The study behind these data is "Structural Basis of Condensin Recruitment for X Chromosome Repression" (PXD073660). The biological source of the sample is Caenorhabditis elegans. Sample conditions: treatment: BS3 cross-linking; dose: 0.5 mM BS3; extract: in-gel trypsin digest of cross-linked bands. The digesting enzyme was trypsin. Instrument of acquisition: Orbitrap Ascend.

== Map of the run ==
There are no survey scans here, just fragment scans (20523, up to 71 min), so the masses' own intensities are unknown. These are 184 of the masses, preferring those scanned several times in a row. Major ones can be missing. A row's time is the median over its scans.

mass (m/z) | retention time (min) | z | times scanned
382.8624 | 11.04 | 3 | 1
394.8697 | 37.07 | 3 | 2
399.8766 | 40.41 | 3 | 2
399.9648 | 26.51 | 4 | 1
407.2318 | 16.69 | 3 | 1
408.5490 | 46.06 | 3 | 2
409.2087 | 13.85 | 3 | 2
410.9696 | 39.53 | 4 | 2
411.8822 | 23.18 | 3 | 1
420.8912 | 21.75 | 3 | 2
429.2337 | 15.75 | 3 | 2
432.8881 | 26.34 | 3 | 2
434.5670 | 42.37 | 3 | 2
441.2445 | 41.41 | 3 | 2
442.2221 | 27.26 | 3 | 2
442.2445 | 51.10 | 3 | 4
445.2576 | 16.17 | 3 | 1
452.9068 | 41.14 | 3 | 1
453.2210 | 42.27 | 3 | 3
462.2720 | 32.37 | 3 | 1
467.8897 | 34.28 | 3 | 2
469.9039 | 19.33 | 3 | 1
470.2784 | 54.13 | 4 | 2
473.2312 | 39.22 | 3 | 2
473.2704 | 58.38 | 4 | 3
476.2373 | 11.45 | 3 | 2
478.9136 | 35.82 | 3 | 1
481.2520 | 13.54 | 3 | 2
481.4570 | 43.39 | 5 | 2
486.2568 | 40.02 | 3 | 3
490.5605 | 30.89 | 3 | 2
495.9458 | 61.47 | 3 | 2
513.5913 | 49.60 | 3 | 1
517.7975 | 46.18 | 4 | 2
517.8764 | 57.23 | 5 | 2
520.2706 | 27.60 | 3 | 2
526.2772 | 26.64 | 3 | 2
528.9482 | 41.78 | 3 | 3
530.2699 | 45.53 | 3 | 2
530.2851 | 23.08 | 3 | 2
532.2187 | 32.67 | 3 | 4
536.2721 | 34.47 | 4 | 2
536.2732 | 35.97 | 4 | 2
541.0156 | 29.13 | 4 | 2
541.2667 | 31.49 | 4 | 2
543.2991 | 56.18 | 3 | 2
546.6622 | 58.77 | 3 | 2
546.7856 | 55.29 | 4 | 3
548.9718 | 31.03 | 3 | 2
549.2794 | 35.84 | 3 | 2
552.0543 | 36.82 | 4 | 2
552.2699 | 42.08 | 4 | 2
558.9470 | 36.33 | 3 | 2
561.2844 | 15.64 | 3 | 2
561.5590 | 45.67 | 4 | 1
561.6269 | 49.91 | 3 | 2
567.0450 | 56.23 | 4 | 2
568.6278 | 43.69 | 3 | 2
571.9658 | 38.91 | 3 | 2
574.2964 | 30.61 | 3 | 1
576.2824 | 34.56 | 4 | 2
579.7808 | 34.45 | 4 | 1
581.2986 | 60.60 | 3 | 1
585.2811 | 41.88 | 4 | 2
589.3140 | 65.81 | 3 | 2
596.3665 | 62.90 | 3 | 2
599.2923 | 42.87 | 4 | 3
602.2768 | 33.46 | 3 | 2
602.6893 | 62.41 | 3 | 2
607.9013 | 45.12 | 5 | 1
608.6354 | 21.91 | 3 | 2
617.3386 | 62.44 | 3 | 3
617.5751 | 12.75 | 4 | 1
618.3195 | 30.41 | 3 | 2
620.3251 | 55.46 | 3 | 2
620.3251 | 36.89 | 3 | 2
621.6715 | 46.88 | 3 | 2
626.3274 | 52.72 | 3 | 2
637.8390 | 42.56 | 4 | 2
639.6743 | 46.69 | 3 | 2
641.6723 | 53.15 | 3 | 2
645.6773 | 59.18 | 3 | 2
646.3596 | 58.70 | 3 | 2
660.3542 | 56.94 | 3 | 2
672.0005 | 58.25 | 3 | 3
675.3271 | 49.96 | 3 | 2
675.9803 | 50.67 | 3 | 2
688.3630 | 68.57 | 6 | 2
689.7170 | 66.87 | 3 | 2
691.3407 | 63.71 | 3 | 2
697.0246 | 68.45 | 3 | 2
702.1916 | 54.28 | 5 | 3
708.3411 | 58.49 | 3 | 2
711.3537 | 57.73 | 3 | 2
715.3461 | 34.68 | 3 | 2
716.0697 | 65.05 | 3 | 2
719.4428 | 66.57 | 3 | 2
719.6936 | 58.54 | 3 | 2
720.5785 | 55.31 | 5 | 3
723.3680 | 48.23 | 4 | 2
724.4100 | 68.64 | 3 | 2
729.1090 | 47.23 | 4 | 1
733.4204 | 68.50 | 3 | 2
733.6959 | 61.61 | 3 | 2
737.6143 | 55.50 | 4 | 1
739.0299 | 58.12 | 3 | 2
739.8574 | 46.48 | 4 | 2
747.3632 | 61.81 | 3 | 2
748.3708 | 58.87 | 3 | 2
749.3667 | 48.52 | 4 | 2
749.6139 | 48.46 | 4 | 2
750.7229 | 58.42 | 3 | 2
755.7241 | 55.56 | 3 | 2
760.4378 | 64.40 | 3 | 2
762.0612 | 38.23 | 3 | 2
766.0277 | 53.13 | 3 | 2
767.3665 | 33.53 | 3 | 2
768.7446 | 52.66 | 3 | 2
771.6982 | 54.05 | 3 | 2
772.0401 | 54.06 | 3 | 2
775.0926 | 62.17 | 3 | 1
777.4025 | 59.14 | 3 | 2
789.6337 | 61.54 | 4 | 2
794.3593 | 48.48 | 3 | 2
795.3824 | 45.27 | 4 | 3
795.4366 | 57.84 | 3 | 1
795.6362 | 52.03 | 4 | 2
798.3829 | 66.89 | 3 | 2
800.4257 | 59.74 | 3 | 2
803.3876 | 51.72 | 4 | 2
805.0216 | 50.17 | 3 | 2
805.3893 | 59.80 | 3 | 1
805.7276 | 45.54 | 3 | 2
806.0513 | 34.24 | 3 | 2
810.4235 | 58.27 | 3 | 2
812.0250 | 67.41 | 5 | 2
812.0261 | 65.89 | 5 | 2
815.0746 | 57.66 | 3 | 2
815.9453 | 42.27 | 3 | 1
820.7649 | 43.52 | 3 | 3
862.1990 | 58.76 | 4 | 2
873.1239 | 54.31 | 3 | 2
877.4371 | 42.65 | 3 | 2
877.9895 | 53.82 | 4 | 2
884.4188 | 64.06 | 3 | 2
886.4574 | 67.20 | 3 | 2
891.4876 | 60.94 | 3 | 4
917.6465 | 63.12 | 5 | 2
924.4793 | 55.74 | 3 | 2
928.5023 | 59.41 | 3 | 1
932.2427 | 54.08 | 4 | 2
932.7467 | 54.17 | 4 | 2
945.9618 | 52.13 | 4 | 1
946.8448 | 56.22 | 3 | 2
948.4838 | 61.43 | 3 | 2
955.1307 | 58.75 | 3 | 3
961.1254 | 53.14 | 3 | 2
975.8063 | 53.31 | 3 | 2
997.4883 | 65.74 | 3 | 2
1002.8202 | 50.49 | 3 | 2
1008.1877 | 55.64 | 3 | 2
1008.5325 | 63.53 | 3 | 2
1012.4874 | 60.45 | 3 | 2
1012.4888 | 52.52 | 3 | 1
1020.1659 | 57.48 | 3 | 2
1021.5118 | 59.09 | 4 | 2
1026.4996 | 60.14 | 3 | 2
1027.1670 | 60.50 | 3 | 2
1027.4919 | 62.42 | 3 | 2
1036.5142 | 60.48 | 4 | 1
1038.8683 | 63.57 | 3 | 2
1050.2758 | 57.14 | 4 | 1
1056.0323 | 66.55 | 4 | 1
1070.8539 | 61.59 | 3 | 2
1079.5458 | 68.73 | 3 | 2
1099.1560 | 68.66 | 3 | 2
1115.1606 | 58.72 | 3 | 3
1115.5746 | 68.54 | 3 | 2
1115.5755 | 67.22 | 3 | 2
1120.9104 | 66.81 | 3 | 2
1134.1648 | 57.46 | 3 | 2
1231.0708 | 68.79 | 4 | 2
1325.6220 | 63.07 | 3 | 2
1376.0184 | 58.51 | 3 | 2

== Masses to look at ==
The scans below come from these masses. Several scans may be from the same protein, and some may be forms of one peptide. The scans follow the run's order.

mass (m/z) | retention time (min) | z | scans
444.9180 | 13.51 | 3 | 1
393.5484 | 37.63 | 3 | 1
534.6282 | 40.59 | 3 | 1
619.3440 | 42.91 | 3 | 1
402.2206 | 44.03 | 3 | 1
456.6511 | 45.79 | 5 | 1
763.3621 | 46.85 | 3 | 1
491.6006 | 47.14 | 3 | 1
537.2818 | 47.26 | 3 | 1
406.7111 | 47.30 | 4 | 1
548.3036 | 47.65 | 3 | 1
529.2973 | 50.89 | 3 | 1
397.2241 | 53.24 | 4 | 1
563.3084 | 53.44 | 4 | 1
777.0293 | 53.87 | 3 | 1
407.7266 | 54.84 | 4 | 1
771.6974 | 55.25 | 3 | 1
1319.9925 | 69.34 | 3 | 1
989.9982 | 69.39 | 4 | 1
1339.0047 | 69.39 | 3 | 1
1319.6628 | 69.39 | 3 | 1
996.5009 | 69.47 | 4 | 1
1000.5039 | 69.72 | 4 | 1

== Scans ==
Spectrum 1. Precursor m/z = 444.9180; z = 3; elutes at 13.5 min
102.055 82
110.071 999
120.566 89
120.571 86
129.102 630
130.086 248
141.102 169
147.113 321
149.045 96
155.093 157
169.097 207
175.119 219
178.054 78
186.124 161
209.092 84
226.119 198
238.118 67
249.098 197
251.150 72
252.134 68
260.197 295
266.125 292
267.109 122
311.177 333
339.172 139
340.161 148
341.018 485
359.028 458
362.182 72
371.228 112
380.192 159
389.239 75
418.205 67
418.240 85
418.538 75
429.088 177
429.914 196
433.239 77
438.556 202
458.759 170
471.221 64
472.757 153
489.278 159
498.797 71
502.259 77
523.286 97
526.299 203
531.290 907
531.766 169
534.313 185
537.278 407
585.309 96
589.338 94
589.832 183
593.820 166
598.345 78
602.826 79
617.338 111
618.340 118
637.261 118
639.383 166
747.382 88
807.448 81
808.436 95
Peaks accounted for: 147.113 = y(1) +K | 260.197 = y(2) +L | 389.239 = y(3) +E | 526.299 = y(4) +H | 639.383 = y(5) +L | 498.797 = y(8)^2 +TAK[Carbamidomethyl] | 534.313 = y(9)^2 +A | 598.345 = y(10)^2 +Q | 266.125 = b(2) +HQ | 807.448 = b(7) | 472.757 = b(8)^2 +H | 537.278 = b(9)^2 +E | 593.820 = b(10)^2 +L | 129.102 = y(1)-H2O | 130.086 = y(1)-NH3 | 371.228 = y(3)-H2O | 589.338 = y(10)-H2O^2 | 589.832 = y(10)-NH3^2 | 249.098 = b(2)-NH3 | 339.172 = b(6)-NH3^2 | 585.309 = b(10)-NH3^2 | 362.182 = internal-LHE-H2O | 380.192 = internal-LHE | 102.055 = immonium E | 110.071 = immonium H
Best candidate: HQATAK[Carbamidomethyl]LHELK (70%)
Source protein: Chromosome condensation protein dpy-27 (dpy-27, P48996), if the peptide is right

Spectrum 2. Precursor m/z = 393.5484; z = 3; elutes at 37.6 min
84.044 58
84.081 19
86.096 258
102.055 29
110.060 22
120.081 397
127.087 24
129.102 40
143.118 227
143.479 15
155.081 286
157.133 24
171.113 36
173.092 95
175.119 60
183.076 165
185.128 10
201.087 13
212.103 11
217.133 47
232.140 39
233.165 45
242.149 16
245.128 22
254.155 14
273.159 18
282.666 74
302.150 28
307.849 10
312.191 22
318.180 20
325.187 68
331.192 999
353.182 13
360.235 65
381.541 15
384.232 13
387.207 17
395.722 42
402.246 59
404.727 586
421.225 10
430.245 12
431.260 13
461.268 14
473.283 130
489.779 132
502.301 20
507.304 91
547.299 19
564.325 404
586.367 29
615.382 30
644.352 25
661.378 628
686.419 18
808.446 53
Peaks accounted for: 175.119 = y(1) +R | 232.140 = y(2) +G | 360.235 = y(3) +K | 507.304 = y(4) +F | 254.155 = y(4)^2 | 564.325 = y(5) +G | 282.666 = y(5)^2 | 661.378 = y(6) +P | 331.192 = y(6)^2 | 808.446 = y(7) +F | 404.727 = y(7)^2 | 461.268 = y(8)^2 +L | 307.849 = y(8)^3 | 489.779 = y(9)^2 +G | 201.087 = b(2) +EA | 547.299 = y(5)-NH3 | 644.352 = y(6)-NH3 | 183.076 = b(2)-H2O | 353.182 = b(4)-H2O | 102.055 = a(1) | 173.092 = a(2) | 127.087 = internal-PG-CO | 143.118 = internal-GL-CO | 155.081 = internal-PG | 171.113 = internal-GL | 217.133 = internal-FP-CO | 242.149 = internal-AGL | 245.128 = internal-FP | 302.150 = internal-FPG | 318.180 = internal-GLF | 430.245 = internal-PGFK | 84.044 = immonium E-H2O | 84.081 = immonium K-NH3 | 86.096 = immonium L/I | 120.081 = immonium F
Best candidate: EAGLFPGFKGR (99%)
Source protein: Chromosome condensation protein dpy-27 (dpy-27, P48996)

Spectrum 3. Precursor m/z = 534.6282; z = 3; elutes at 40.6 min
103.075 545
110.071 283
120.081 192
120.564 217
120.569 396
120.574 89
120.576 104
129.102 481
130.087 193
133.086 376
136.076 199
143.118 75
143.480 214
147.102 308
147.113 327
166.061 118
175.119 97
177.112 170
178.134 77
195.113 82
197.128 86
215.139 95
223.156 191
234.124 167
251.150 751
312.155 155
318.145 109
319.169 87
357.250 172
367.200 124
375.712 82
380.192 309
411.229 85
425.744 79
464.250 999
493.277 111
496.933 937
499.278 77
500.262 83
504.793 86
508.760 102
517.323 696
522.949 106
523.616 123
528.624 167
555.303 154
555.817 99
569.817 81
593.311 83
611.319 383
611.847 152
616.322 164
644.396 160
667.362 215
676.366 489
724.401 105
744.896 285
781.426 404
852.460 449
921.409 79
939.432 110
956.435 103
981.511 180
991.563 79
Peaks accounted for: 147.113 = y(1) +K | 464.250 = y(4) +P[Oxidation]GF | 611.319 = y(5) +F | 724.401 = y(6) +L | 781.426 = y(7) +G | 852.460 = y(8) +A | 981.511 = y(9) +E | 555.303 = y(10)^2 +K | 611.847 = y(11)^2 +L | 676.366 = y(12)^2 +E | 744.896 = y(13)^2 +H | 496.933 = y(13)^3 | 251.150 = b(2) +LH | 380.192 = b(3) +E | 493.277 = b(4) +L | 375.712 = b(6)^2 +KE | 411.229 = b(7)^2 +A | 991.563 = b(9) +GL | 569.817 = b(10)^2 +F | 129.102 = y(1)-H2O | 130.087 = y(1)-NH3 | 667.362 = y(12)-H2O^2 | 367.200 = b(6)-NH3^2 | 223.156 = a(2) | 528.624 = parent-H2O^3 | 318.145 = internal-FP[Oxidation]G | 110.071 = immonium H | 120.081 = immonium F
Best candidate: LHELKEAGLFP[Oxidation]GFK (55%)
Source protein: Chromosome condensation protein dpy-27 (dpy-27, P48996), if the peptide is right

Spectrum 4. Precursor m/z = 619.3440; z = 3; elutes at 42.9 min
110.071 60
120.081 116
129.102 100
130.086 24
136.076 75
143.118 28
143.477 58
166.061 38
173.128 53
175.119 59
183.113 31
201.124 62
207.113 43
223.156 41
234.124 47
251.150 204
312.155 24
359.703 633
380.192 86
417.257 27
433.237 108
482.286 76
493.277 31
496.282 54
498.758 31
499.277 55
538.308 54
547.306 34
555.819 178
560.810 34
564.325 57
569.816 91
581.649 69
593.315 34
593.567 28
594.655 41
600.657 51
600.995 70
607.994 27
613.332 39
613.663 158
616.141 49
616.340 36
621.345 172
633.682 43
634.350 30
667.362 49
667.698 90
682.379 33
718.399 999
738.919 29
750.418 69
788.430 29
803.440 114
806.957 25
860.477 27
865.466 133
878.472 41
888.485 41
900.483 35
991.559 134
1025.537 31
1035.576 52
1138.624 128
Peaks accounted for: 175.119 = y(1) +R | 417.257 = y(3) +K[Carbamidomethyl]G | 564.325 = y(4) +F | 621.345 = y(5) +G | 718.399 = y(6) +P | 359.703 = y(6)^2 | 865.466 = y(7) +F | 433.237 = y(7)^2 | 1035.576 = y(9) +GL | 682.379 = y(12)^2 +KEA | 738.919 = y(13)^2 +L | 803.440 = y(14)^2 +E | 581.649 = y(15)^3 +H | 251.150 = b(2) +LH | 380.192 = b(3) +E | 493.277 = b(4) +L | 750.418 = b(6) +KE | 878.472 = b(8) +AG | 991.559 = b(9) +L | 496.282 = b(9)^2 | 1138.624 = b(10) +F | 569.816 = b(10)^2 | 560.810 = b(10)-H2O^2 | 223.156 = a(2) | 613.663 = parent-NH3^3 | 110.071 = immonium H | 120.081 = immonium F
Best candidate: LHELKEAGLFPGFK[Carbamidomethyl]GR (75%)
Source protein: Chromosome condensation protein dpy-27 (dpy-27, P48996), if the peptide is right

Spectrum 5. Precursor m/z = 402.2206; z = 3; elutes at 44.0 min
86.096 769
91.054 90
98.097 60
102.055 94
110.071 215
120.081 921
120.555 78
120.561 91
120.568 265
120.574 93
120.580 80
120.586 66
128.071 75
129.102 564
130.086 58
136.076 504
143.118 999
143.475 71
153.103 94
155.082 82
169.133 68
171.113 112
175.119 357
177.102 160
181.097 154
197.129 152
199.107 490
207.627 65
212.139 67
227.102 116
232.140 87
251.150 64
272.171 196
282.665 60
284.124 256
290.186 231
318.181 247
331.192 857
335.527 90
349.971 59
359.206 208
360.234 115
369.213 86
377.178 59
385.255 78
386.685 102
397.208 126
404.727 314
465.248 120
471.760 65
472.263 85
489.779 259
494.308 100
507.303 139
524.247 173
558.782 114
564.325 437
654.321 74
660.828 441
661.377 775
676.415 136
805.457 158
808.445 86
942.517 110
Relative to scan 2, the neutral mass is about 26.02 Da heavier. Shared peaks include scan 2's y(4), y(5), y(5)^2, y(6), y(6)^2, y(7), y(7)^2 and y(9)^2. Shifted by that mass: that scan's b(2) to 227.102.
Peaks accounted for: 175.119 = y(1) +R | 232.140 = y(2) +G | 360.234 = y(3) +K | 507.303 = y(4) +F | 564.325 = y(5) +G | 282.665 = y(5)^2 | 661.377 = y(6) +P | 331.192 = y(6)^2 | 808.445 = y(7) +F | 404.727 = y(7)^2 | 489.779 = y(9)^2 +GL | 227.102 = b(2) +[Delta:H(2)C(2)]-EA | 284.124 = b(3) +G | 397.208 = b(4) +L | 128.071 = a(1) | 199.107 = a(2) | 369.213 = a(4) | 143.118 = internal-GL-CO | 155.082 = internal-PG | 171.113 = internal-GL | 318.181 = internal-GLF | 86.096 = immonium L/I | 102.055 = immonium E | 120.081 = immonium F
Best candidate: [Delta:H(2)C(2)]-EAGLFPGFKGR (90%)
Source protein: Chromosome condensation protein dpy-27 (dpy-27, P48996)

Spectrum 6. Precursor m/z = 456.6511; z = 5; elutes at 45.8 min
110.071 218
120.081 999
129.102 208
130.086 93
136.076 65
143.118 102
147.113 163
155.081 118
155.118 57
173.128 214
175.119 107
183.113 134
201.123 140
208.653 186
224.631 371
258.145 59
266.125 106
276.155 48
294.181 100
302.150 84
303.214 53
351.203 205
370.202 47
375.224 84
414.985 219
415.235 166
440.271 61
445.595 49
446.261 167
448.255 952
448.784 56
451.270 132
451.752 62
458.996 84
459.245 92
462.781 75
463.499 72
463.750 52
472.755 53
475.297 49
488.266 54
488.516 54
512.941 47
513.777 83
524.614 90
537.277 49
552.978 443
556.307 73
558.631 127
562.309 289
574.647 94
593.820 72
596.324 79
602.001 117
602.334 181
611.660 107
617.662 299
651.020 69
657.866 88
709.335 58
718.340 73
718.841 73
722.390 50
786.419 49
Peaks accounted for: 147.113 = y(1) +K | 294.181 = y(2) +F | 351.203 = y(3) +G | 448.255 = y(4) +P | 224.631 = y(4)^2 | 266.125 = b(2) +HQ | 472.755 = b(8)^2 | 537.277 = b(9)^2 +E | 593.820 = b(10)^2 +L | 657.866 = b(11)^2 +K | 722.390 = b(12)^2 +E | 786.419 = b(14)^2 +AG | 524.614 = b(14)^3 | 562.309 = b(15)^3 +L | 129.102 = y(1)-H2O | 130.086 = y(1)-NH3 | 463.750 = b(8)-H2O^2 | 155.081 = internal-PG | 258.145 = internal-KE | 302.150 = internal-FPG | 415.235 = internal-GLFP | 110.071 = immonium H | 120.081 = immonium F
Best candidate: HQATAKLH[Carbamidomethyl]ELKEAGLFPGFK (30%); or HQATAK[Carbamidomethyl]LHELKEAGLFPGFK (30%)
Source protein: Chromosome condensation protein dpy-27 (dpy-27, P48996), if the peptide is right

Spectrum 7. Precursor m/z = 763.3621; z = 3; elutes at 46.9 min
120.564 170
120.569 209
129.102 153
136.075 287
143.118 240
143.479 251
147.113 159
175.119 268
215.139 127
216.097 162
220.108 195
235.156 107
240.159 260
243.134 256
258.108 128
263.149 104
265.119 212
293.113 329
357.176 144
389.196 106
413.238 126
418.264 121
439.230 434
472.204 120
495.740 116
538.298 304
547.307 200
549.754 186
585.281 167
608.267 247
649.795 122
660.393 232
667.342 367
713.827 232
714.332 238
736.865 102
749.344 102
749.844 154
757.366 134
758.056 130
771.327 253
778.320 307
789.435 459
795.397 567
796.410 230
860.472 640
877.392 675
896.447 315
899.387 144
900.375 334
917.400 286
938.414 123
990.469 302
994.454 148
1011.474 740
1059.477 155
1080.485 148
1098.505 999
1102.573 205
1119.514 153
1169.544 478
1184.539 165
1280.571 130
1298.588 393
Peaks accounted for: 175.119 = y(1) +R | 439.230 = y(3) +TY | 538.298 = y(4) +V | 667.342 = y(5) +E | 795.397 = y(6) +Q | 896.447 = y(7) +T | 1011.474 = y(8) +N[Deamidated] | 1098.505 = y(9) +S | 549.754 = y(9)^2 | 1169.544 = y(10) +A | 585.281 = y(10)^2 | 1298.588 = y(11) +E | 649.795 = y(11)^2 | 293.113 = b(2) +YE | 778.320 = b(6) | 877.392 = b(7) +V | 990.469 = b(8) +I | 1119.514 = b(9) +E | 389.196 = y(6)-H2O^2 | 994.454 = y(8)-NH3 | 1080.485 = y(9)-H2O | 1280.571 = y(11)-H2O | 265.119 = a(2) | 215.139 = internal-EL-CO | 243.134 = internal-EL | 258.108 = internal-QE | 357.176 = internal-LDQ | 413.238 = internal-VIEA | 472.204 = internal-DQEV | 136.075 = immonium Y
Best candidate: YELDQEVIEASN[Deamidated]TQEVTYR (90%)
Source protein: Chromosome condensation protein dpy-27 (dpy-27, P48996)

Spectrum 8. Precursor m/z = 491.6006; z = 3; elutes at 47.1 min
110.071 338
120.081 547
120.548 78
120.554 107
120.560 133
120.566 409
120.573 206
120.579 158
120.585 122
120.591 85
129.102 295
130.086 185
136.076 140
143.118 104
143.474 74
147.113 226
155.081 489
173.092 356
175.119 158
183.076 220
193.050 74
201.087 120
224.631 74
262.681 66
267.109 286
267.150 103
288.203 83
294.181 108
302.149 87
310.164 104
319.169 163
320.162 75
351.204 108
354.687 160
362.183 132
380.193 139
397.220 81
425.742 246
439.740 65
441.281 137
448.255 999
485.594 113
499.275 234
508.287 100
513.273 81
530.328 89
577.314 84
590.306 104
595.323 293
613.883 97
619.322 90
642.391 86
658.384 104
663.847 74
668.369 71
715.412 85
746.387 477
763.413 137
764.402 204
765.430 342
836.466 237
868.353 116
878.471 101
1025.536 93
Peaks accounted for: 147.113 = y(1) +K | 294.181 = y(2) +F | 351.204 = y(3) +G | 448.255 = y(4) +P | 224.631 = y(4)^2 | 595.323 = y(5) +F | 765.430 = y(7) +GL | 836.466 = y(8) +A | 668.369 = y(12)^2 | 267.109 = b(2) +HE | 380.193 = b(3) +L | 508.287 = b(4) +K | 319.169 = b(5)^2 +E | 354.687 = b(6)^2 +A | 878.471 = b(8) +GL | 439.740 = b(8)^2 | 1025.536 = b(9) +F | 513.273 = b(9)^2 | 590.306 = b(11)^2 +PG | 663.847 = b(12)^2 +F | 129.102 = y(1)-H2O | 130.086 = y(1)-NH3 | 362.183 = b(3)-H2O | 619.322 = b(5)-H2O | 310.164 = b(5)-H2O^2 | 485.594 = parent-H2O^3 | 155.081 = internal-PG | 173.092 = internal-EA-CO | 183.076 = internal-EA-H2O | 201.087 = internal-EA | 302.149 = internal-FPG | 110.071 = immonium H | 120.081 = immonium F
Best candidate: HELKEAGLFPGFK (99%)
Source protein: Chromosome condensation protein dpy-27 (dpy-27, P48996)

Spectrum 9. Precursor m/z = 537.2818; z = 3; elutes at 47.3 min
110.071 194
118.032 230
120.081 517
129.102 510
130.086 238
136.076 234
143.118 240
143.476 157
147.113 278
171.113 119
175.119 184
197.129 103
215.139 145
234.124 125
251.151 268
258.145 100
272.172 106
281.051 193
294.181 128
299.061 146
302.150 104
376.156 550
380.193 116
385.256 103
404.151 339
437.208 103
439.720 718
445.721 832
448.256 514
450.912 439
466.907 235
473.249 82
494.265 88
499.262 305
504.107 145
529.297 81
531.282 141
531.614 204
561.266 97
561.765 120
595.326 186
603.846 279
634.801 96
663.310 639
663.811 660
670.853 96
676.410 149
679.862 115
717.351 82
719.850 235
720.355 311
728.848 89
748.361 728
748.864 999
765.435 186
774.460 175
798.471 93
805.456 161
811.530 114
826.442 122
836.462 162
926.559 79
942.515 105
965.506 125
Relative to scan 8, the neutral mass is about 137.04 Da heavier. The peaks in common include that scan's y(1), y(2), y(4), y(5), y(7) and y(8). Moved by the same mass: that scan's b(2) to 404.151 (b(3) here).
Peaks accounted for: 147.113 = y(1) +K | 294.181 = y(2) +F | 448.256 = y(4) +PG | 595.326 = y(5) +F | 765.435 = y(7) +GL | 836.462 = y(8) +A | 965.506 = y(9) +E | 603.846 = y(11)^2 +LK | 251.151 = b(2) +LH | 404.151 = b(3) +E[Cation:Al] | 129.102 = y(1)-H2O | 130.086 = y(1)-NH3 | 499.262 = b(9)-H2O^2 | 376.156 = a(3) | 531.282 = parent-H2O^3 | 531.614 = parent-NH3^3 | 302.150 = internal-FPG | 110.071 = immonium H | 120.081 = immonium F
Best candidate: LHELKEAGLFPGFK plus an aluminium ion in place of three protons (+23.958 Da), site not determined (90%)
Source protein: Chromosome condensation protein dpy-27 (dpy-27, P48996)

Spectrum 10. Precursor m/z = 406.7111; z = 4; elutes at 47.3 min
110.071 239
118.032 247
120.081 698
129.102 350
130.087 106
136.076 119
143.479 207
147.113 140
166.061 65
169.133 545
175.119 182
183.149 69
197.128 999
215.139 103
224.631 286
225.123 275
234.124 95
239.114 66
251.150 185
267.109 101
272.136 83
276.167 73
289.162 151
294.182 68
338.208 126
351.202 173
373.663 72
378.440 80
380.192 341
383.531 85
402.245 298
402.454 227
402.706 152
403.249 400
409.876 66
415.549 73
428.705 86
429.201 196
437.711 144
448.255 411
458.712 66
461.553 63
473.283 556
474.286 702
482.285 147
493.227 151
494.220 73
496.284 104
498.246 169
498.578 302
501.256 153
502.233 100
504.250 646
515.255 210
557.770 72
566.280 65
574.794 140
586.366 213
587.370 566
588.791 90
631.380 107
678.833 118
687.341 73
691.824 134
Against scan 9, the neutral mass is about 13.99 Da heavier. Recurring here: scan 9's b(2), y(1), y(2) and y(4).
Peaks accounted for: 147.113 = y(1) +K | 294.182 = y(2) +F | 351.202 = y(3) +G | 448.255 = y(4) +P | 224.631 = y(4)^2 | 502.233 = y(9)^2 | 566.280 = y(10)^2 +K | 415.549 = y(11)^3 +L | 687.341 = y(12)^2 +E | 504.250 = y(13)^3 +H | 378.440 = y(13)^4 | 251.150 = b(2) +LH | 380.192 = b(3) +E | 458.712 = b(8)^2 | 515.255 = b(9)^2 +L | 588.791 = b(10)^2 +F | 129.102 = y(1)-H2O | 130.087 = y(1)-NH3 | 493.227 = y(9)-H2O^2 | 557.770 = y(10)-NH3^2 | 678.833 = y(12)-NH3^2 | 402.454 = parent-NH3^4 | 110.071 = immonium H | 120.081 = immonium F | 402.706 = parent-NH3^4 iso1
Best candidate: LHELKEAGLFPGFK with a calcium ion in place of two protons (+37.947 Da); the site is not settled (90%)
Source protein: Chromosome condensation protein dpy-27 (dpy-27, P48996)

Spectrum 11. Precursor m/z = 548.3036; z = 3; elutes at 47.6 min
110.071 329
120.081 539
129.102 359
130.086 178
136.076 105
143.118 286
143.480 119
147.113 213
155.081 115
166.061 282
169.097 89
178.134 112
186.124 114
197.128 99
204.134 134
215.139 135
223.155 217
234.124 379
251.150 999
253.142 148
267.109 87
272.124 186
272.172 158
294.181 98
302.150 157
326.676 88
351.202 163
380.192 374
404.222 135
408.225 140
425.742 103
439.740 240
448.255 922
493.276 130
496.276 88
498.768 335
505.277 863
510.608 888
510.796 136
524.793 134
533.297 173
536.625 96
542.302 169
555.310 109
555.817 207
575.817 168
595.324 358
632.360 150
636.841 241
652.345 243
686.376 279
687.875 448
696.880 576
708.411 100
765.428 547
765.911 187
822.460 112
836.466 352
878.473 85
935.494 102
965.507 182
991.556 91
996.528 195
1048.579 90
Compared with scan 10, this peptide measures about 19.07 Da heavier. The peaks in common include scan 10's b(2), b(3), y(1), y(2), y(3) and y(4). Shifted by that mass, divided by the ion's charge: that scan's b(9)^2 to 524.793, y(10)^2 to 575.817, y(12)^2 to 696.880, y(13)^3 to 510.608.
Peaks accounted for: 147.113 = y(1) +K | 294.181 = y(2) +F | 351.202 = y(3) +G | 448.255 = y(4) +P | 595.324 = y(5) +F | 708.411 = y(6) +L | 765.428 = y(7) +G | 836.466 = y(8) +A | 965.507 = y(9) +E | 575.817 = y(10)^2 +K[Carbamidomethyl] | 632.360 = y(11)^2 +L | 696.880 = y(12)^2 +E | 510.608 = y(13)^3 +H | 251.150 = b(2) +LH | 380.192 = b(3) +E | 493.276 = b(4) +L | 404.222 = b(6)^2 +K[Carbamidomethyl]E | 878.473 = b(7) +A | 439.740 = b(7)^2 | 935.494 = b(8) +G | 1048.579 = b(9) +L | 524.793 = b(9)^2 | 129.102 = y(1)-H2O | 130.086 = y(1)-NH3 | 687.875 = y(12)-H2O^2 | 223.155 = a(2) | 542.302 = parent-H2O^3 | 155.081 = internal-PG | 267.109 = internal-HE | 302.150 = internal-FPG | 110.071 = immonium H | 120.081 = immonium F
Best candidate: LHELK[Carbamidomethyl]EAGLFPGFK (75%)
Source protein: Chromosome condensation protein dpy-27 (dpy-27, P48996), if the peptide is right

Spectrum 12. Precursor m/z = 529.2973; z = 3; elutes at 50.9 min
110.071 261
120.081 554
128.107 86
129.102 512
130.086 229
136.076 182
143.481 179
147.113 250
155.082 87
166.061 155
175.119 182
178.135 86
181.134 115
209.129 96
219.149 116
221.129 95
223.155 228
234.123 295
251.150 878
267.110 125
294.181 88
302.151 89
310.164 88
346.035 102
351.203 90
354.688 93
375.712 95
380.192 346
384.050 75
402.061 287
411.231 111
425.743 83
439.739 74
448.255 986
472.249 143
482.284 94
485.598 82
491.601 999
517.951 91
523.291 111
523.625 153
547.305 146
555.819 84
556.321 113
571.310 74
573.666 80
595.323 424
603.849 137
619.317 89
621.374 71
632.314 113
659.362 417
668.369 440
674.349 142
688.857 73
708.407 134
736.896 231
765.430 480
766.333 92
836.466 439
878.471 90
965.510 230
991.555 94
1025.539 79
Compared with scan 9, this peptide measures about 23.95 Da lighter. Shared peaks include scan 9's y(1), y(2), y(4), y(5), y(7), y(8), y(9) and y(11)^2. Moved by the same mass: that scan's b(3) to 380.192.
Peaks accounted for: 147.113 = y(1) +K | 294.181 = y(2) +F | 351.203 = y(3) +G | 448.255 = y(4) +P | 595.323 = y(5) +F | 708.407 = y(6) +L | 765.430 = y(7) +G | 836.466 = y(8) +A | 965.510 = y(9) +E | 547.305 = y(10)^2 +K | 603.849 = y(11)^2 +L | 668.369 = y(12)^2 +E | 736.896 = y(13)^2 +H | 491.601 = y(13)^3 | 251.150 = b(2) +LH | 380.192 = b(3) +E | 621.374 = b(5) +LK | 375.712 = b(6)^2 +E | 411.231 = b(7)^2 +A | 878.471 = b(8) +G | 439.739 = b(8)^2 | 991.555 = b(9) +L | 129.102 = y(1)-H2O | 130.086 = y(1)-NH3 | 659.362 = y(12)-H2O^2 | 223.155 = a(2) | 523.291 = parent-H2O^3 | 523.625 = parent-NH3^3 | 155.082 = internal-PG | 267.110 = internal-HE | 302.151 = internal-FPG | 110.071 = immonium H | 120.081 = immonium F
Best candidate: LHELKEAGLFPGFK (99%)
Source protein: Chromosome condensation protein dpy-27 (dpy-27, P48996)

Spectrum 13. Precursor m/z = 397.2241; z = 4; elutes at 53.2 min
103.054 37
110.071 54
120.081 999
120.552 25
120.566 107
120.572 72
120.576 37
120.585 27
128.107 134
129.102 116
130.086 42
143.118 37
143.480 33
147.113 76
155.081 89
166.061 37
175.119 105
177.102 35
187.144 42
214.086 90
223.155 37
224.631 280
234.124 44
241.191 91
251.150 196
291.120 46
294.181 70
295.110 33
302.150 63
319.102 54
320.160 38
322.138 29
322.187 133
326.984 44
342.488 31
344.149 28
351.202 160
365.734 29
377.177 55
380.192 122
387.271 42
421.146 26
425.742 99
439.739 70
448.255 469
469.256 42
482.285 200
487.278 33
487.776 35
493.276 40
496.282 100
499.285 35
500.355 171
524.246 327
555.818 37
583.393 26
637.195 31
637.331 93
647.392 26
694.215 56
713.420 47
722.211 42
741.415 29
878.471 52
The same neutral mass as scan 12, in a different charge state, but 2 min later. Shared peaks include that scan's b(2), b(3), b(8), b(8)^2, y(1), y(2), y(3) and y(4).
Peaks accounted for: 147.113 = y(1) +K | 294.181 = y(2) +F | 351.202 = y(3) +G | 448.255 = y(4) +P | 224.631 = y(4)^2 | 251.150 = b(2) +LH | 380.192 = b(3) +E | 493.276 = b(4) +L | 878.471 = b(8) | 439.739 = b(8)^2 | 496.282 = b(9)^2 +L | 129.102 = y(1)-H2O | 130.086 = y(1)-NH3 | 487.278 = b(9)-H2O^2 | 223.155 = a(2) | 155.081 = internal-PG | 302.150 = internal-FPG | 110.071 = immonium H | 120.081 = immonium F | 487.776 = b(9)-H2O^2 iso1
Best candidate: LHELKEAGLFPGFK (99%)
Source protein: Chromosome condensation protein dpy-27 (dpy-27, P48996)

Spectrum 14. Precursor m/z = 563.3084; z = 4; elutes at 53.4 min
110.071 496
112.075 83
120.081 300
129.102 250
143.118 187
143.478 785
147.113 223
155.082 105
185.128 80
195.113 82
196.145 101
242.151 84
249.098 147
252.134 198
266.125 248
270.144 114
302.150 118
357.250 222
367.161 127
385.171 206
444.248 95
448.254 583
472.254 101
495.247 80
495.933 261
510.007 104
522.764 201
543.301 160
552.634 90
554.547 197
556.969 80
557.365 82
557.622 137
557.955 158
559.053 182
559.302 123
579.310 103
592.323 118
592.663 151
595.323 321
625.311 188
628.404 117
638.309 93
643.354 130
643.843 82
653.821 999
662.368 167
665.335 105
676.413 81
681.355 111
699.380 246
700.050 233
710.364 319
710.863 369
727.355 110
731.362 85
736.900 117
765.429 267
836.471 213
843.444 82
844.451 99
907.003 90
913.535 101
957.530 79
Against scan 12, this peptide measures about 664.33 Da heavier. Shared peaks include that scan's y(1), y(4), y(5), y(7), y(8) and y(13)^2.
Peaks accounted for: 147.113 = y(1) +K | 448.254 = y(4) +PGF | 595.323 = y(5) +F | 765.429 = y(7) +GL | 836.471 = y(8) +A | 736.900 = y(13)^2 | 907.003 = y(16)^2 +AK[Formyl]L | 957.530 = y(17)^2 +T | 662.368 = y(18)^3 +A | 266.125 = b(2) +HQ | 665.335 = b(6) | 522.764 = b(9)^2 +LHE | 579.310 = b(10)^2 +L | 643.354 = b(11)^2 +K | 472.254 = b(12)^3 +E | 495.933 = b(13)^3 +A | 552.634 = b(15)^3 +GL | 129.102 = y(1)-H2O | 249.098 = b(2)-NH3 | 559.053 = parent-NH3^4 | 242.151 = internal-AGL | 302.150 = internal-FPG | 110.071 = immonium H | 120.081 = immonium F | 559.302 = parent-NH3^4 iso1
Best candidate: HQATAK[Formyl]LHELKEAGLFPGFK (80%); or HQAT[Formyl]AKLHELKEAGLFPGFK (5%)
Source protein: Chromosome condensation protein dpy-27 (dpy-27, P48996)

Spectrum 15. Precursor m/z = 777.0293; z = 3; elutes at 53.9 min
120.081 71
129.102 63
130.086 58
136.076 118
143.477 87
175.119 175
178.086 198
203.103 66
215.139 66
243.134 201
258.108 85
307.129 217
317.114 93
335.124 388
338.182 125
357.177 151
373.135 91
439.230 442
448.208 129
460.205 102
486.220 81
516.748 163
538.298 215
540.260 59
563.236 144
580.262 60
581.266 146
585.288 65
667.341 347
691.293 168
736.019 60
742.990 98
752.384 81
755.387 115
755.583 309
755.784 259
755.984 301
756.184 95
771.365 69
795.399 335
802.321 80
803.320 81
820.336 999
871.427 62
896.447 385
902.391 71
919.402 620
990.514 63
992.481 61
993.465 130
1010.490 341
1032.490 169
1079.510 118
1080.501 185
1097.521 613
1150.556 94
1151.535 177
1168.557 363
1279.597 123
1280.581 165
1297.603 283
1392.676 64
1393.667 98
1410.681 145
Relative to scan 7, this peptide measures about 41.00 Da heavier. The peaks in common include that scan's y(1), y(3), y(4), y(5), y(6) and y(7).
Peaks accounted for: 175.119 = y(1) +R | 338.182 = y(2) +Y | 439.230 = y(3) +T | 538.298 = y(4) +V | 667.341 = y(5) +E | 795.399 = y(6) +Q | 896.447 = y(7) +T | 1010.490 = y(8) +N | 1097.521 = y(9) +S | 1168.557 = y(10) +A | 1297.603 = y(11) +E | 1410.681 = y(12) +I | 755.387 = y(13)^2 +V | 335.124 = b(2) +[Acetyl]-YE | 448.208 = b(3) +L | 563.236 = b(4) +D | 691.293 = b(5) +Q | 820.336 = b(6) +E | 919.402 = b(7) +V | 1032.490 = b(8) +I | 992.481 = y(8)-H2O | 993.465 = y(8)-NH3 | 1079.510 = y(9)-H2O | 1080.501 = y(9)-NH3 | 540.260 = y(9)-H2O^2 | 1150.556 = y(10)-H2O | 1151.535 = y(10)-NH3 | 1279.597 = y(11)-H2O | 1280.581 = y(11)-NH3 | 1392.676 = y(12)-H2O | 1393.667 = y(12)-NH3 | 317.114 = b(2)-H2O | 802.321 = b(6)-H2O | 178.086 = a(1) | 307.129 = a(2) | 215.139 = internal-EL-CO | 243.134 = internal-EL | 258.108 = internal-QE | 357.177 = internal-LDQ | 373.135 = internal-DQE | 486.220 = internal-ELDQ | 136.076 = immonium Y | 803.320 = b(6)-H2O iso1
Best candidate: [Acetyl]-YELDQEVIEASNTQEVTYR (60%)
Source protein: Chromosome condensation protein dpy-27 (dpy-27, P48996), if the peptide is right

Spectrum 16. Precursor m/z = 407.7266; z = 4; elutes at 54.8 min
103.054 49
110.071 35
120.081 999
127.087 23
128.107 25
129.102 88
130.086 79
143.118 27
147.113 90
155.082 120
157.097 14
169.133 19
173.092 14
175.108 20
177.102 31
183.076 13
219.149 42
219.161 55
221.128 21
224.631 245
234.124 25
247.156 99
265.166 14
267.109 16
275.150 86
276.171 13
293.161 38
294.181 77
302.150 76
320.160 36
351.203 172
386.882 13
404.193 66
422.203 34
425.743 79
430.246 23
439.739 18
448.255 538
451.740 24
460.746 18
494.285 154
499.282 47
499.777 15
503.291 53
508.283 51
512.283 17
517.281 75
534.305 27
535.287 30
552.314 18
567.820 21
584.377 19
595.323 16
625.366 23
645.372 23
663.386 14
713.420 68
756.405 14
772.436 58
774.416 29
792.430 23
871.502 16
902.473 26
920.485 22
Compared with scan 12, the neutral mass is about 42.01 Da heavier. Recurring here: that scan's y(1), y(2), y(3), y(4) and y(5). Shifted by that mass, divided by the ion's charge: that scan's b(2) to 293.161, b(3) to 422.203, b(5) to 663.386, b(8) to 920.485, b(8)^2 to 460.746.
Peaks accounted for: 147.113 = y(1) +K | 294.181 = y(2) +F | 351.203 = y(3) +G | 448.255 = y(4) +P | 224.631 = y(4)^2 | 595.323 = y(5) +F | 293.161 = b(2) +[Acetyl]-LH | 422.203 = b(3) +E | 535.287 = b(4) +L | 663.386 = b(5) +K | 792.430 = b(6) +E | 920.485 = b(8) +AG | 460.746 = b(8)^2 | 129.102 = y(1)-H2O | 130.086 = y(1)-NH3 | 276.171 = y(2)-H2O | 430.246 = y(4)-H2O | 275.150 = b(2)-H2O | 404.193 = b(3)-H2O | 645.372 = b(5)-H2O | 774.416 = b(6)-H2O | 902.473 = b(8)-H2O | 451.740 = b(8)-H2O^2 | 508.283 = b(9)-H2O^2 | 128.107 = a(1) | 265.166 = a(2) | 127.087 = internal-PG-CO | 155.082 = internal-PG | 267.109 = internal-HE | 302.150 = internal-FPG | 110.071 = immonium H | 120.081 = immonium F
Best candidate: [Acetyl]-LHELKEAGLFPGFK (90%)
Source protein: Chromosome condensation protein dpy-27 (dpy-27, P48996)

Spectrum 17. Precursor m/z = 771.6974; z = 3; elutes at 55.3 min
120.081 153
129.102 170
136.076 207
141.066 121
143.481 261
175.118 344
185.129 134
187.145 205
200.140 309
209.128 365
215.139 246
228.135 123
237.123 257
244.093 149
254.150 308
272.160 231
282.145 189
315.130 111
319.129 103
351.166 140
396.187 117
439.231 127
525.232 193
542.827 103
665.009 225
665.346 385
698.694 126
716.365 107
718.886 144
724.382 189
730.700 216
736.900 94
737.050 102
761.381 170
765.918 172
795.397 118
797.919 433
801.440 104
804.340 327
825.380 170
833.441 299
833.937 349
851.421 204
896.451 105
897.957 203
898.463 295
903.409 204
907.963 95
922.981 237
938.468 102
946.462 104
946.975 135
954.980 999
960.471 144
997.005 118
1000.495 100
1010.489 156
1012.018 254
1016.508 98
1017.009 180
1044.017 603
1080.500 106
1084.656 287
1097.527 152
Compared with scan 7, this peptide measures about 25.01 Da heavier. Recurring here: that scan's y(1), y(3), y(6) and y(7).
Peaks accounted for: 175.118 = y(1) +R | 439.231 = y(3) +TY | 795.397 = y(6) +QEV | 896.451 = y(7) +T | 1010.489 = y(8) +N | 1097.527 = y(9) +S | 319.129 = b(2) +[Delta:H(2)C(2)]-YE | 804.340 = b(6) | 903.409 = b(7) +V | 1016.508 = b(8) +I | 1080.500 = y(9)-NH3 | 136.076 = immonium Y
Best candidate: [Delta:H(2)C(2)]-YELDQEVIEASNTQEVTYR (85%)
Source protein: Chromosome condensation protein dpy-27 (dpy-27, P48996)

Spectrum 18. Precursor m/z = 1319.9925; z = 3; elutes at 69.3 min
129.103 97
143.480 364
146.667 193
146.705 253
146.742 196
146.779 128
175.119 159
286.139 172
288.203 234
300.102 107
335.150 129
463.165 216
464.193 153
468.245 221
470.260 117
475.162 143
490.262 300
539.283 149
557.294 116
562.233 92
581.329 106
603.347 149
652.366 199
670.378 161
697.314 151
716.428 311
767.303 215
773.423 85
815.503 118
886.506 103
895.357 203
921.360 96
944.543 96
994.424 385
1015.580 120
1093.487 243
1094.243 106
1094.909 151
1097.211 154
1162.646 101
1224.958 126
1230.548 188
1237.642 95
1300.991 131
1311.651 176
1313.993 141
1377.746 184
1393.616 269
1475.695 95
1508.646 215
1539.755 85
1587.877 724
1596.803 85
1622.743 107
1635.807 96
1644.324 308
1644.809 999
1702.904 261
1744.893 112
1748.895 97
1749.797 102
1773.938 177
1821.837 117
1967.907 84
Peaks accounted for: 175.119 = y(1) +R | 335.150 = y(2) +C[Carbamidomethyl] | 464.193 = y(3) +E | 767.303 = y(6) +TSD | 895.357 = y(7) +Q | 994.424 = y(8) +V | 1093.487 = y(9) +V | 1230.548 = y(10) +H | 1393.616 = y(11) +Y | 697.314 = y(11)^2 | 1508.646 = y(12) +D | 1821.837 = y(15) +AQ[Deamidated]L | 1475.695 = y(25)^2 | 1539.755 = y(26)^2 +K | 1644.809 = y(28)^2 +PI | 286.139 = b(3) +LGD | 470.260 = b(5) +LA | 557.294 = b(6) +S | 670.378 = b(7) +I | 1635.807 = y(28)-H2O^2 | 539.283 = b(6)-H2O | 652.366 = b(7)-H2O | 1313.993 = parent-H2O^3
Best candidate: LGDLASIPIKFDTAISTVFFAQ[Deamidated]LDYHVVQTSDEC[Carbamidomethyl]R (20%); or LGDLASIPIKFDTAISTVFFAQLDYHVVQTSDEC[Carbamidomethyl]R as its M+1 isotope (5%)
Source protein: Chromosome condensation protein dpy-27 (dpy-27, P48996), if the peptide is right

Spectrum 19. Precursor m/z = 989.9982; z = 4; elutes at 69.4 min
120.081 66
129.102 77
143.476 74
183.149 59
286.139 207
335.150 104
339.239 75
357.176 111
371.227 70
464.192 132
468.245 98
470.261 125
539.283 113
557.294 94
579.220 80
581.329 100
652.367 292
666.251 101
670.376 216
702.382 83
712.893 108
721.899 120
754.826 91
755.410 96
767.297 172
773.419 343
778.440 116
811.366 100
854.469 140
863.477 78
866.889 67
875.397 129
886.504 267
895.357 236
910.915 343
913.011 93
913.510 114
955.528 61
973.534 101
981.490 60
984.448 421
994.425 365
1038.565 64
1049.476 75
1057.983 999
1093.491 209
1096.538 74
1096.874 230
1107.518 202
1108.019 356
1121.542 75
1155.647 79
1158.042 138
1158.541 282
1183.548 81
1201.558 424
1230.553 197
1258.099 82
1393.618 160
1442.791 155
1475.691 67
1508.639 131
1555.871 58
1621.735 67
Peaks accounted for: 335.150 = y(2) +C[Carbamidomethyl]R | 464.192 = y(3) +E | 579.220 = y(4) +D | 666.251 = y(5) +S | 767.297 = y(6) +T | 895.357 = y(7) +Q | 994.425 = y(8) +V | 1093.491 = y(9) +V | 1230.553 = y(10) +H | 1393.618 = y(11) +Y | 1508.639 = y(12) +D | 754.826 = y(12)^2 | 1621.735 = y(13) +L | 811.366 = y(13)^2 | 875.397 = y(14)^2 +Q | 910.915 = y(15)^2 +A | 984.448 = y(16)^2 +F | 1057.983 = y(17)^2 +F | 1107.518 = y(18)^2 +V | 1158.042 = y(19)^2 +T | 1201.558 = y(20)^2 +S | 1258.099 = y(21)^2 +I | 1096.538 = y(28)^3 | 286.139 = b(3) +LGD | 470.261 = b(5) +LA | 557.294 = b(6) +S | 670.376 = b(7) +I | 1442.791 = b(14) | 721.899 = b(14)^2 | 1555.871 = b(15) +I | 778.440 = b(15)^2 | 866.889 = y(14)-NH3^2 | 1049.476 = y(17)-NH3^2 | 539.283 = b(6)-H2O | 652.367 = b(7)-H2O | 712.893 = b(14)-H2O^2 | 863.477 = b(17)-H2O^2 | 913.011 = b(18)-H2O^2 | 339.239 = internal-PIK | 357.176 = internal-QLD | 702.382 = internal-PIKFDT | 120.081 = immonium F | 913.510 = b(18)-H2O^2 iso1 | 1096.874 = y(28)^3 iso1 | 1108.019 = y(18)^2 iso1 | 1158.541 = y(19)^2 iso1
Best candidate: LGDLASIPIKFDTAISTVFFAQLDYHVVQTSDEC[Carbamidomethyl]R (99%)
Source protein: Chromosome condensation protein dpy-27 (dpy-27, P48996)

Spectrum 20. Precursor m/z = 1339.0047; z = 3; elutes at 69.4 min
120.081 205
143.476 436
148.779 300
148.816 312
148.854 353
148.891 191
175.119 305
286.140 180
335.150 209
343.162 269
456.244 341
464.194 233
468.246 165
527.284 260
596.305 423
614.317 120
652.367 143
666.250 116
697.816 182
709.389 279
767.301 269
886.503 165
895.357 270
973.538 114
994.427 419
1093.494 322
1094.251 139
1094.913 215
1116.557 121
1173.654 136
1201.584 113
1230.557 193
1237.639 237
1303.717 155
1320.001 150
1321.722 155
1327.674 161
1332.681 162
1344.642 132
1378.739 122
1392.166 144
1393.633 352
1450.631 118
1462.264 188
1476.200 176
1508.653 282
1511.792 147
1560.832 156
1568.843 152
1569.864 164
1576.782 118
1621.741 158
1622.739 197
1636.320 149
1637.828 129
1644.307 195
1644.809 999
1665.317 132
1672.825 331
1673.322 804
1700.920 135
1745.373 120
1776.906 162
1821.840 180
Peaks accounted for: 175.119 = y(1) +R | 335.150 = y(2) +C[Carbamidomethyl] | 464.194 = y(3) +E | 666.250 = y(5) +SD | 767.301 = y(6) +T | 895.357 = y(7) +Q | 994.427 = y(8) +V | 1093.494 = y(9) +V | 1230.557 = y(10) +H | 1393.633 = y(11) +Y | 1508.653 = y(12) +D | 1621.741 = y(13) +L | 1673.322 = y(28)^2 | 286.140 = b(3) +LGD | 1700.920 = b(16) | 1560.832 = b(28)^2 | 652.367 = b(7)-H2O | 120.081 = immonium F | 1622.739 = y(13) iso1
Best candidate: LGDLASIPIK[Carboxymethyl]FDTAISTVFFAQLDYHVVQTSDEC[Carbamidomethyl]R (30%)
Source protein: Chromosome condensation protein dpy-27 (dpy-27, P48996), if the peptide is right

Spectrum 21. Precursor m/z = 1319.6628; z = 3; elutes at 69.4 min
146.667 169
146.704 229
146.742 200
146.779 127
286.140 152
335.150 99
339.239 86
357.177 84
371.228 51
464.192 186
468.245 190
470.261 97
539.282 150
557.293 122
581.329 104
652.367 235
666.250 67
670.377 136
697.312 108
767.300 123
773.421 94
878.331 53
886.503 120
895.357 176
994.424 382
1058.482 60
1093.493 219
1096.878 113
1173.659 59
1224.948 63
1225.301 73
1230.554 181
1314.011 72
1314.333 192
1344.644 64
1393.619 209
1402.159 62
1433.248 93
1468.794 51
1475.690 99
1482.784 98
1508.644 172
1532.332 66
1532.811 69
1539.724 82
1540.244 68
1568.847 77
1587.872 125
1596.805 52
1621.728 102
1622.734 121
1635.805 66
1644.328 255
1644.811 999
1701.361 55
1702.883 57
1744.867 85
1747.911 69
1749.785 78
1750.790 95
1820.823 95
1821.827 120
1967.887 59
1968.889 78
Same neutral mass as scan 19, in a different charge state and at about the same time. The peaks in common include that scan's y(6), y(7), y(8), y(9), y(10), y(11), y(12) and y(13).
Peaks accounted for: 335.150 = y(2) +C[Carbamidomethyl]R | 464.192 = y(3) +E | 666.250 = y(5) +SD | 767.300 = y(6) +T | 895.357 = y(7) +Q | 994.424 = y(8) +V | 1093.493 = y(9) +V | 1230.554 = y(10) +H | 1393.619 = y(11) +Y | 697.312 = y(11)^2 | 1508.644 = y(12) +D | 1621.728 = y(13) +L | 1749.785 = y(14) +Q | 1820.823 = y(15) +A | 1967.887 = y(16) +F | 286.140 = b(3) +LGD | 470.261 = b(5) +LA | 557.293 = b(6) +S | 670.377 = b(7) +I | 878.331 = y(7)-NH3 | 1635.805 = y(28)-NH3^2 | 539.282 = b(6)-H2O | 652.367 = b(7)-H2O | 339.239 = internal-PIK | 357.177 = internal-QLD | 1622.734 = y(13) iso1 | 1750.790 = y(14) iso1 | 1821.827 = y(15) iso1 | 1968.889 = y(16) iso1
Best candidate: LGDLASIPIKFDTAISTVFFAQLDYHVVQTSDEC[Carbamidomethyl]R (98%)
Source protein: Chromosome condensation protein dpy-27 (dpy-27, P48996)

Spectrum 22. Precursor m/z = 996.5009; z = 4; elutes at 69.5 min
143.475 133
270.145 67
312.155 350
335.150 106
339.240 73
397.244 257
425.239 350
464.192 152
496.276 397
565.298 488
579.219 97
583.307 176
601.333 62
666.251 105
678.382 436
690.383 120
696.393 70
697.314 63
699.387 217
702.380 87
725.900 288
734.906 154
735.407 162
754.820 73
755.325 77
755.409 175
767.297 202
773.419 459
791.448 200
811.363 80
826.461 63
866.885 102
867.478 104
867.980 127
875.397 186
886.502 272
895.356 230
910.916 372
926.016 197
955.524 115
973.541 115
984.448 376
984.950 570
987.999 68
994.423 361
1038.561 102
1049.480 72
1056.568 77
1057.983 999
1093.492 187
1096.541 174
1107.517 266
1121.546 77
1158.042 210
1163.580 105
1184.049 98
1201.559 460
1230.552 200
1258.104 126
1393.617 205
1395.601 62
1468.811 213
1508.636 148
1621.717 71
Compared with scan 21, the neutral mass is about 26.01 Da heavier. Recurring here: that scan's y(7), y(8), y(9), y(10), y(11), y(11)^2, y(12) and y(13). Shifted by that mass: scan 21's b(3) to 312.155, b(5) to 496.276, b(6) to 583.307, b(7) to 696.393.
Peaks accounted for: 335.150 = y(2) +C[Carbamidomethyl]R | 464.192 = y(3) +E | 579.219 = y(4) +D | 666.251 = y(5) +S | 767.297 = y(6) +T | 895.356 = y(7) +Q | 994.423 = y(8) +V | 1093.492 = y(9) +V | 1230.552 = y(10) +H | 1393.617 = y(11) +Y | 697.314 = y(11)^2 | 1508.636 = y(12) +D | 754.820 = y(12)^2 | 1621.717 = y(13) +L | 811.363 = y(13)^2 | 875.397 = y(14)^2 +Q | 910.916 = y(15)^2 +A | 984.448 = y(16)^2 +F | 1057.983 = y(17)^2 +F | 1107.517 = y(18)^2 +V | 1158.042 = y(19)^2 +T | 1201.559 = y(20)^2 +S | 1258.104 = y(21)^2 +I | 1096.541 = y(28)^3 | 312.155 = b(3) +[Delta:H(2)C(2)]-LGD | 425.239 = b(4) +L | 496.276 = b(5) +A | 583.307 = b(6) +S | 696.393 = b(7) +I | 699.387 = b(13)^2 | 1468.811 = b(14) +A | 734.906 = b(14)^2 | 791.448 = b(15)^2 +I | 866.885 = y(14)-NH3^2 | 565.298 = b(6)-H2O | 678.382 = b(7)-H2O | 690.383 = b(13)-H2O^2 | 725.900 = b(14)-H2O^2 | 926.016 = b(18)-H2O^2 | 397.244 = a(4) | 339.240 = internal-PIK | 601.333 = internal-PIKFD | 702.380 = internal-PIKFDT | 735.407 = b(14)^2 iso1 | 755.325 = y(12)^2 iso1 | 984.950 = y(16)^2 iso1
Best candidate: [Delta:H(2)C(2)]-LGDLASIPIKFDTAISTVFFAQLDYHVVQTSDEC[Carbamidomethyl]R (90%)
Source protein: Chromosome condensation protein dpy-27 (dpy-27, P48996)

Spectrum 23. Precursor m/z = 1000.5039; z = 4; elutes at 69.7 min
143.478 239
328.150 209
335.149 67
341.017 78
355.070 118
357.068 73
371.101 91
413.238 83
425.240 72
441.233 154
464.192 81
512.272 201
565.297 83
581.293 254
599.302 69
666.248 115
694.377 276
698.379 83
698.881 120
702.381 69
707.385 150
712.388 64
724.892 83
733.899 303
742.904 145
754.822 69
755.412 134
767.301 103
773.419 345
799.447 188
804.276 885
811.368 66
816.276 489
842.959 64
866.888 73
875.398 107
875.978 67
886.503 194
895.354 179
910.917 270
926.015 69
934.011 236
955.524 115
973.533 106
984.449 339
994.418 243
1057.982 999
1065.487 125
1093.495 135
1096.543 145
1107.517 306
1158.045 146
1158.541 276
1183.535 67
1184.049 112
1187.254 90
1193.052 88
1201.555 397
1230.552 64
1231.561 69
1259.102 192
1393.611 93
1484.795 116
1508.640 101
Relative to scan 21, this peptide measures about 42.02 Da heavier. The peaks in common include scan 21's y(5), y(6), y(7), y(8), y(9), y(10), y(11) and y(12). Shifted by that mass: that scan's b(3) to 328.150, b(5) to 512.272, b(6) to 599.302, b(7) to 712.388.
Peaks accounted for: 335.149 = y(2) +C[Carbamidomethyl]R | 464.192 = y(3) +E | 666.248 = y(5) +SD | 767.301 = y(6) +T | 895.354 = y(7) +Q | 994.418 = y(8) +V | 1093.495 = y(9) +V | 1230.552 = y(10) +H | 1393.611 = y(11) +Y | 1508.640 = y(12) +D | 754.822 = y(12)^2 | 811.368 = y(13)^2 +L | 875.398 = y(14)^2 +Q | 910.917 = y(15)^2 +A | 984.449 = y(16)^2 +F | 1057.982 = y(17)^2 +F | 1107.517 = y(18)^2 +V | 1158.045 = y(19)^2 +T | 1201.555 = y(20)^2 +S | 1096.543 = y(28)^3 | 328.150 = b(3) +[Acetyl]-LGD | 441.233 = b(4) +L | 512.272 = b(5) +A | 599.302 = b(6) +S | 712.388 = b(7) +I | 707.385 = b(13)^2 | 1484.795 = b(14) +A | 742.904 = b(14)^2 | 799.447 = b(15)^2 +I | 842.959 = b(16)^2 +S | 866.888 = y(14)-NH3^2 | 1193.052 = y(20)-NH3^2 | 581.293 = b(6)-H2O | 694.377 = b(7)-H2O | 698.379 = b(13)-H2O^2 | 698.881 = b(13)-NH3^2 | 733.899 = b(14)-H2O^2 | 934.011 = b(18)-H2O^2 | 413.238 = a(4) | 702.381 = internal-PIKFDT | 1158.541 = y(19)^2 iso1 | 1231.561 = y(10) iso1
Best candidate: [Acetyl]-LGDLASIPIKFDTAISTVFFAQLDYHVVQTSDEC[Carbamidomethyl]R (85%)
Source protein: Chromosome condensation protein dpy-27 (dpy-27, P48996)

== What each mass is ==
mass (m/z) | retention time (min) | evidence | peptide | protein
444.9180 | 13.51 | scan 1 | HQATAK[Carbamidomethyl]LHELK (uncertain) | dpy-27, if the peptide is right
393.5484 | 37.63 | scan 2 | EAGLFPGFKGR | dpy-27
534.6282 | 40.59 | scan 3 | LHELKEAGLFP[Oxidation]GFK (uncertain) | dpy-27, if the peptide is right
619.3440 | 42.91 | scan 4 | LHELKEAGLFPGFK[Carbamidomethyl]GR (uncertain) | dpy-27, if the peptide is right
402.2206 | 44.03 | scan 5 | [Delta:H(2)C(2)]-EAGLFPGFKGR | dpy-27
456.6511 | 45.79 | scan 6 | HQATAKLH[Carbamidomethyl]ELKEAGLFPGFK (only a guess) | dpy-27, if the peptide is right
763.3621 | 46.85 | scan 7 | YELDQEVIEASN[Deamidated]TQEVTYR | dpy-27
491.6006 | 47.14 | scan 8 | HELKEAGLFPGFK | dpy-27
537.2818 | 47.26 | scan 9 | LHELKEAGLFPGFK, carrying an aluminium ion in place of three protons (+23.958 Da) at an undetermined site | dpy-27
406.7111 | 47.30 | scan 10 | LHELKEAGLFPGFK plus a calcium ion in place of two protons (+37.947 Da), site not determined | dpy-27
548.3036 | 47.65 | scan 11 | LHELK[Carbamidomethyl]EAGLFPGFK (uncertain) | dpy-27, if the peptide is right
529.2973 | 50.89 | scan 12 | LHELKEAGLFPGFK | dpy-27
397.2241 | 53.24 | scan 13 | LHELKEAGLFPGFK | dpy-27
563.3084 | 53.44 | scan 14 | HQATAK[Formyl]LHELKEAGLFPGFK (site uncertain) | dpy-27
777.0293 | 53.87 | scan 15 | [Acetyl]-YELDQEVIEASNTQEVTYR (uncertain) | dpy-27, if the peptide is right
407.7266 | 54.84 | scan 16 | [Acetyl]-LHELKEAGLFPGFK | dpy-27
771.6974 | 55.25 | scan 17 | [Delta:H(2)C(2)]-YELDQEVIEASNTQEVTYR | dpy-27
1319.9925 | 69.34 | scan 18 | LGDLASIPIKFDTAISTVFFAQ[Deamidated]LDYHVVQTSDEC[Carbamidomethyl]R (only a guess) | dpy-27, if the peptide is right
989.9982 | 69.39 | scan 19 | LGDLASIPIKFDTAISTVFFAQLDYHVVQTSDEC[Carbamidomethyl]R | dpy-27
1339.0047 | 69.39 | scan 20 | LGDLASIPIK[Carboxymethyl]FDTAISTVFFAQLDYHVVQTSDEC[Carbamidomethyl]R (only a guess) | dpy-27, if the peptide is right
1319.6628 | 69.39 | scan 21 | LGDLASIPIKFDTAISTVFFAQLDYHVVQTSDEC[Carbamidomethyl]R | dpy-27
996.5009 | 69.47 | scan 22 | [Delta:H(2)C(2)]-LGDLASIPIKFDTAISTVFFAQLDYHVVQTSDEC[Carbamidomethyl]R | dpy-27
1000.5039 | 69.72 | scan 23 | [Acetyl]-LGDLASIPIKFDTAISTVFFAQLDYHVVQTSDEC[Carbamidomethyl]R | dpy-27

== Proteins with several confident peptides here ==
- Scans 2, 5, 7, 8, 9, 10, 12, 13, 14, 16, 17, 19, 21, 22 and 23: 6 peptides of Chromosome condensation protein dpy-27 (dpy-27, P48996). These scans cover residues 586-661 of its 1469 residues. Scans 1, 3, 4, 6, 11, 15, 18 and 20 may belong here too.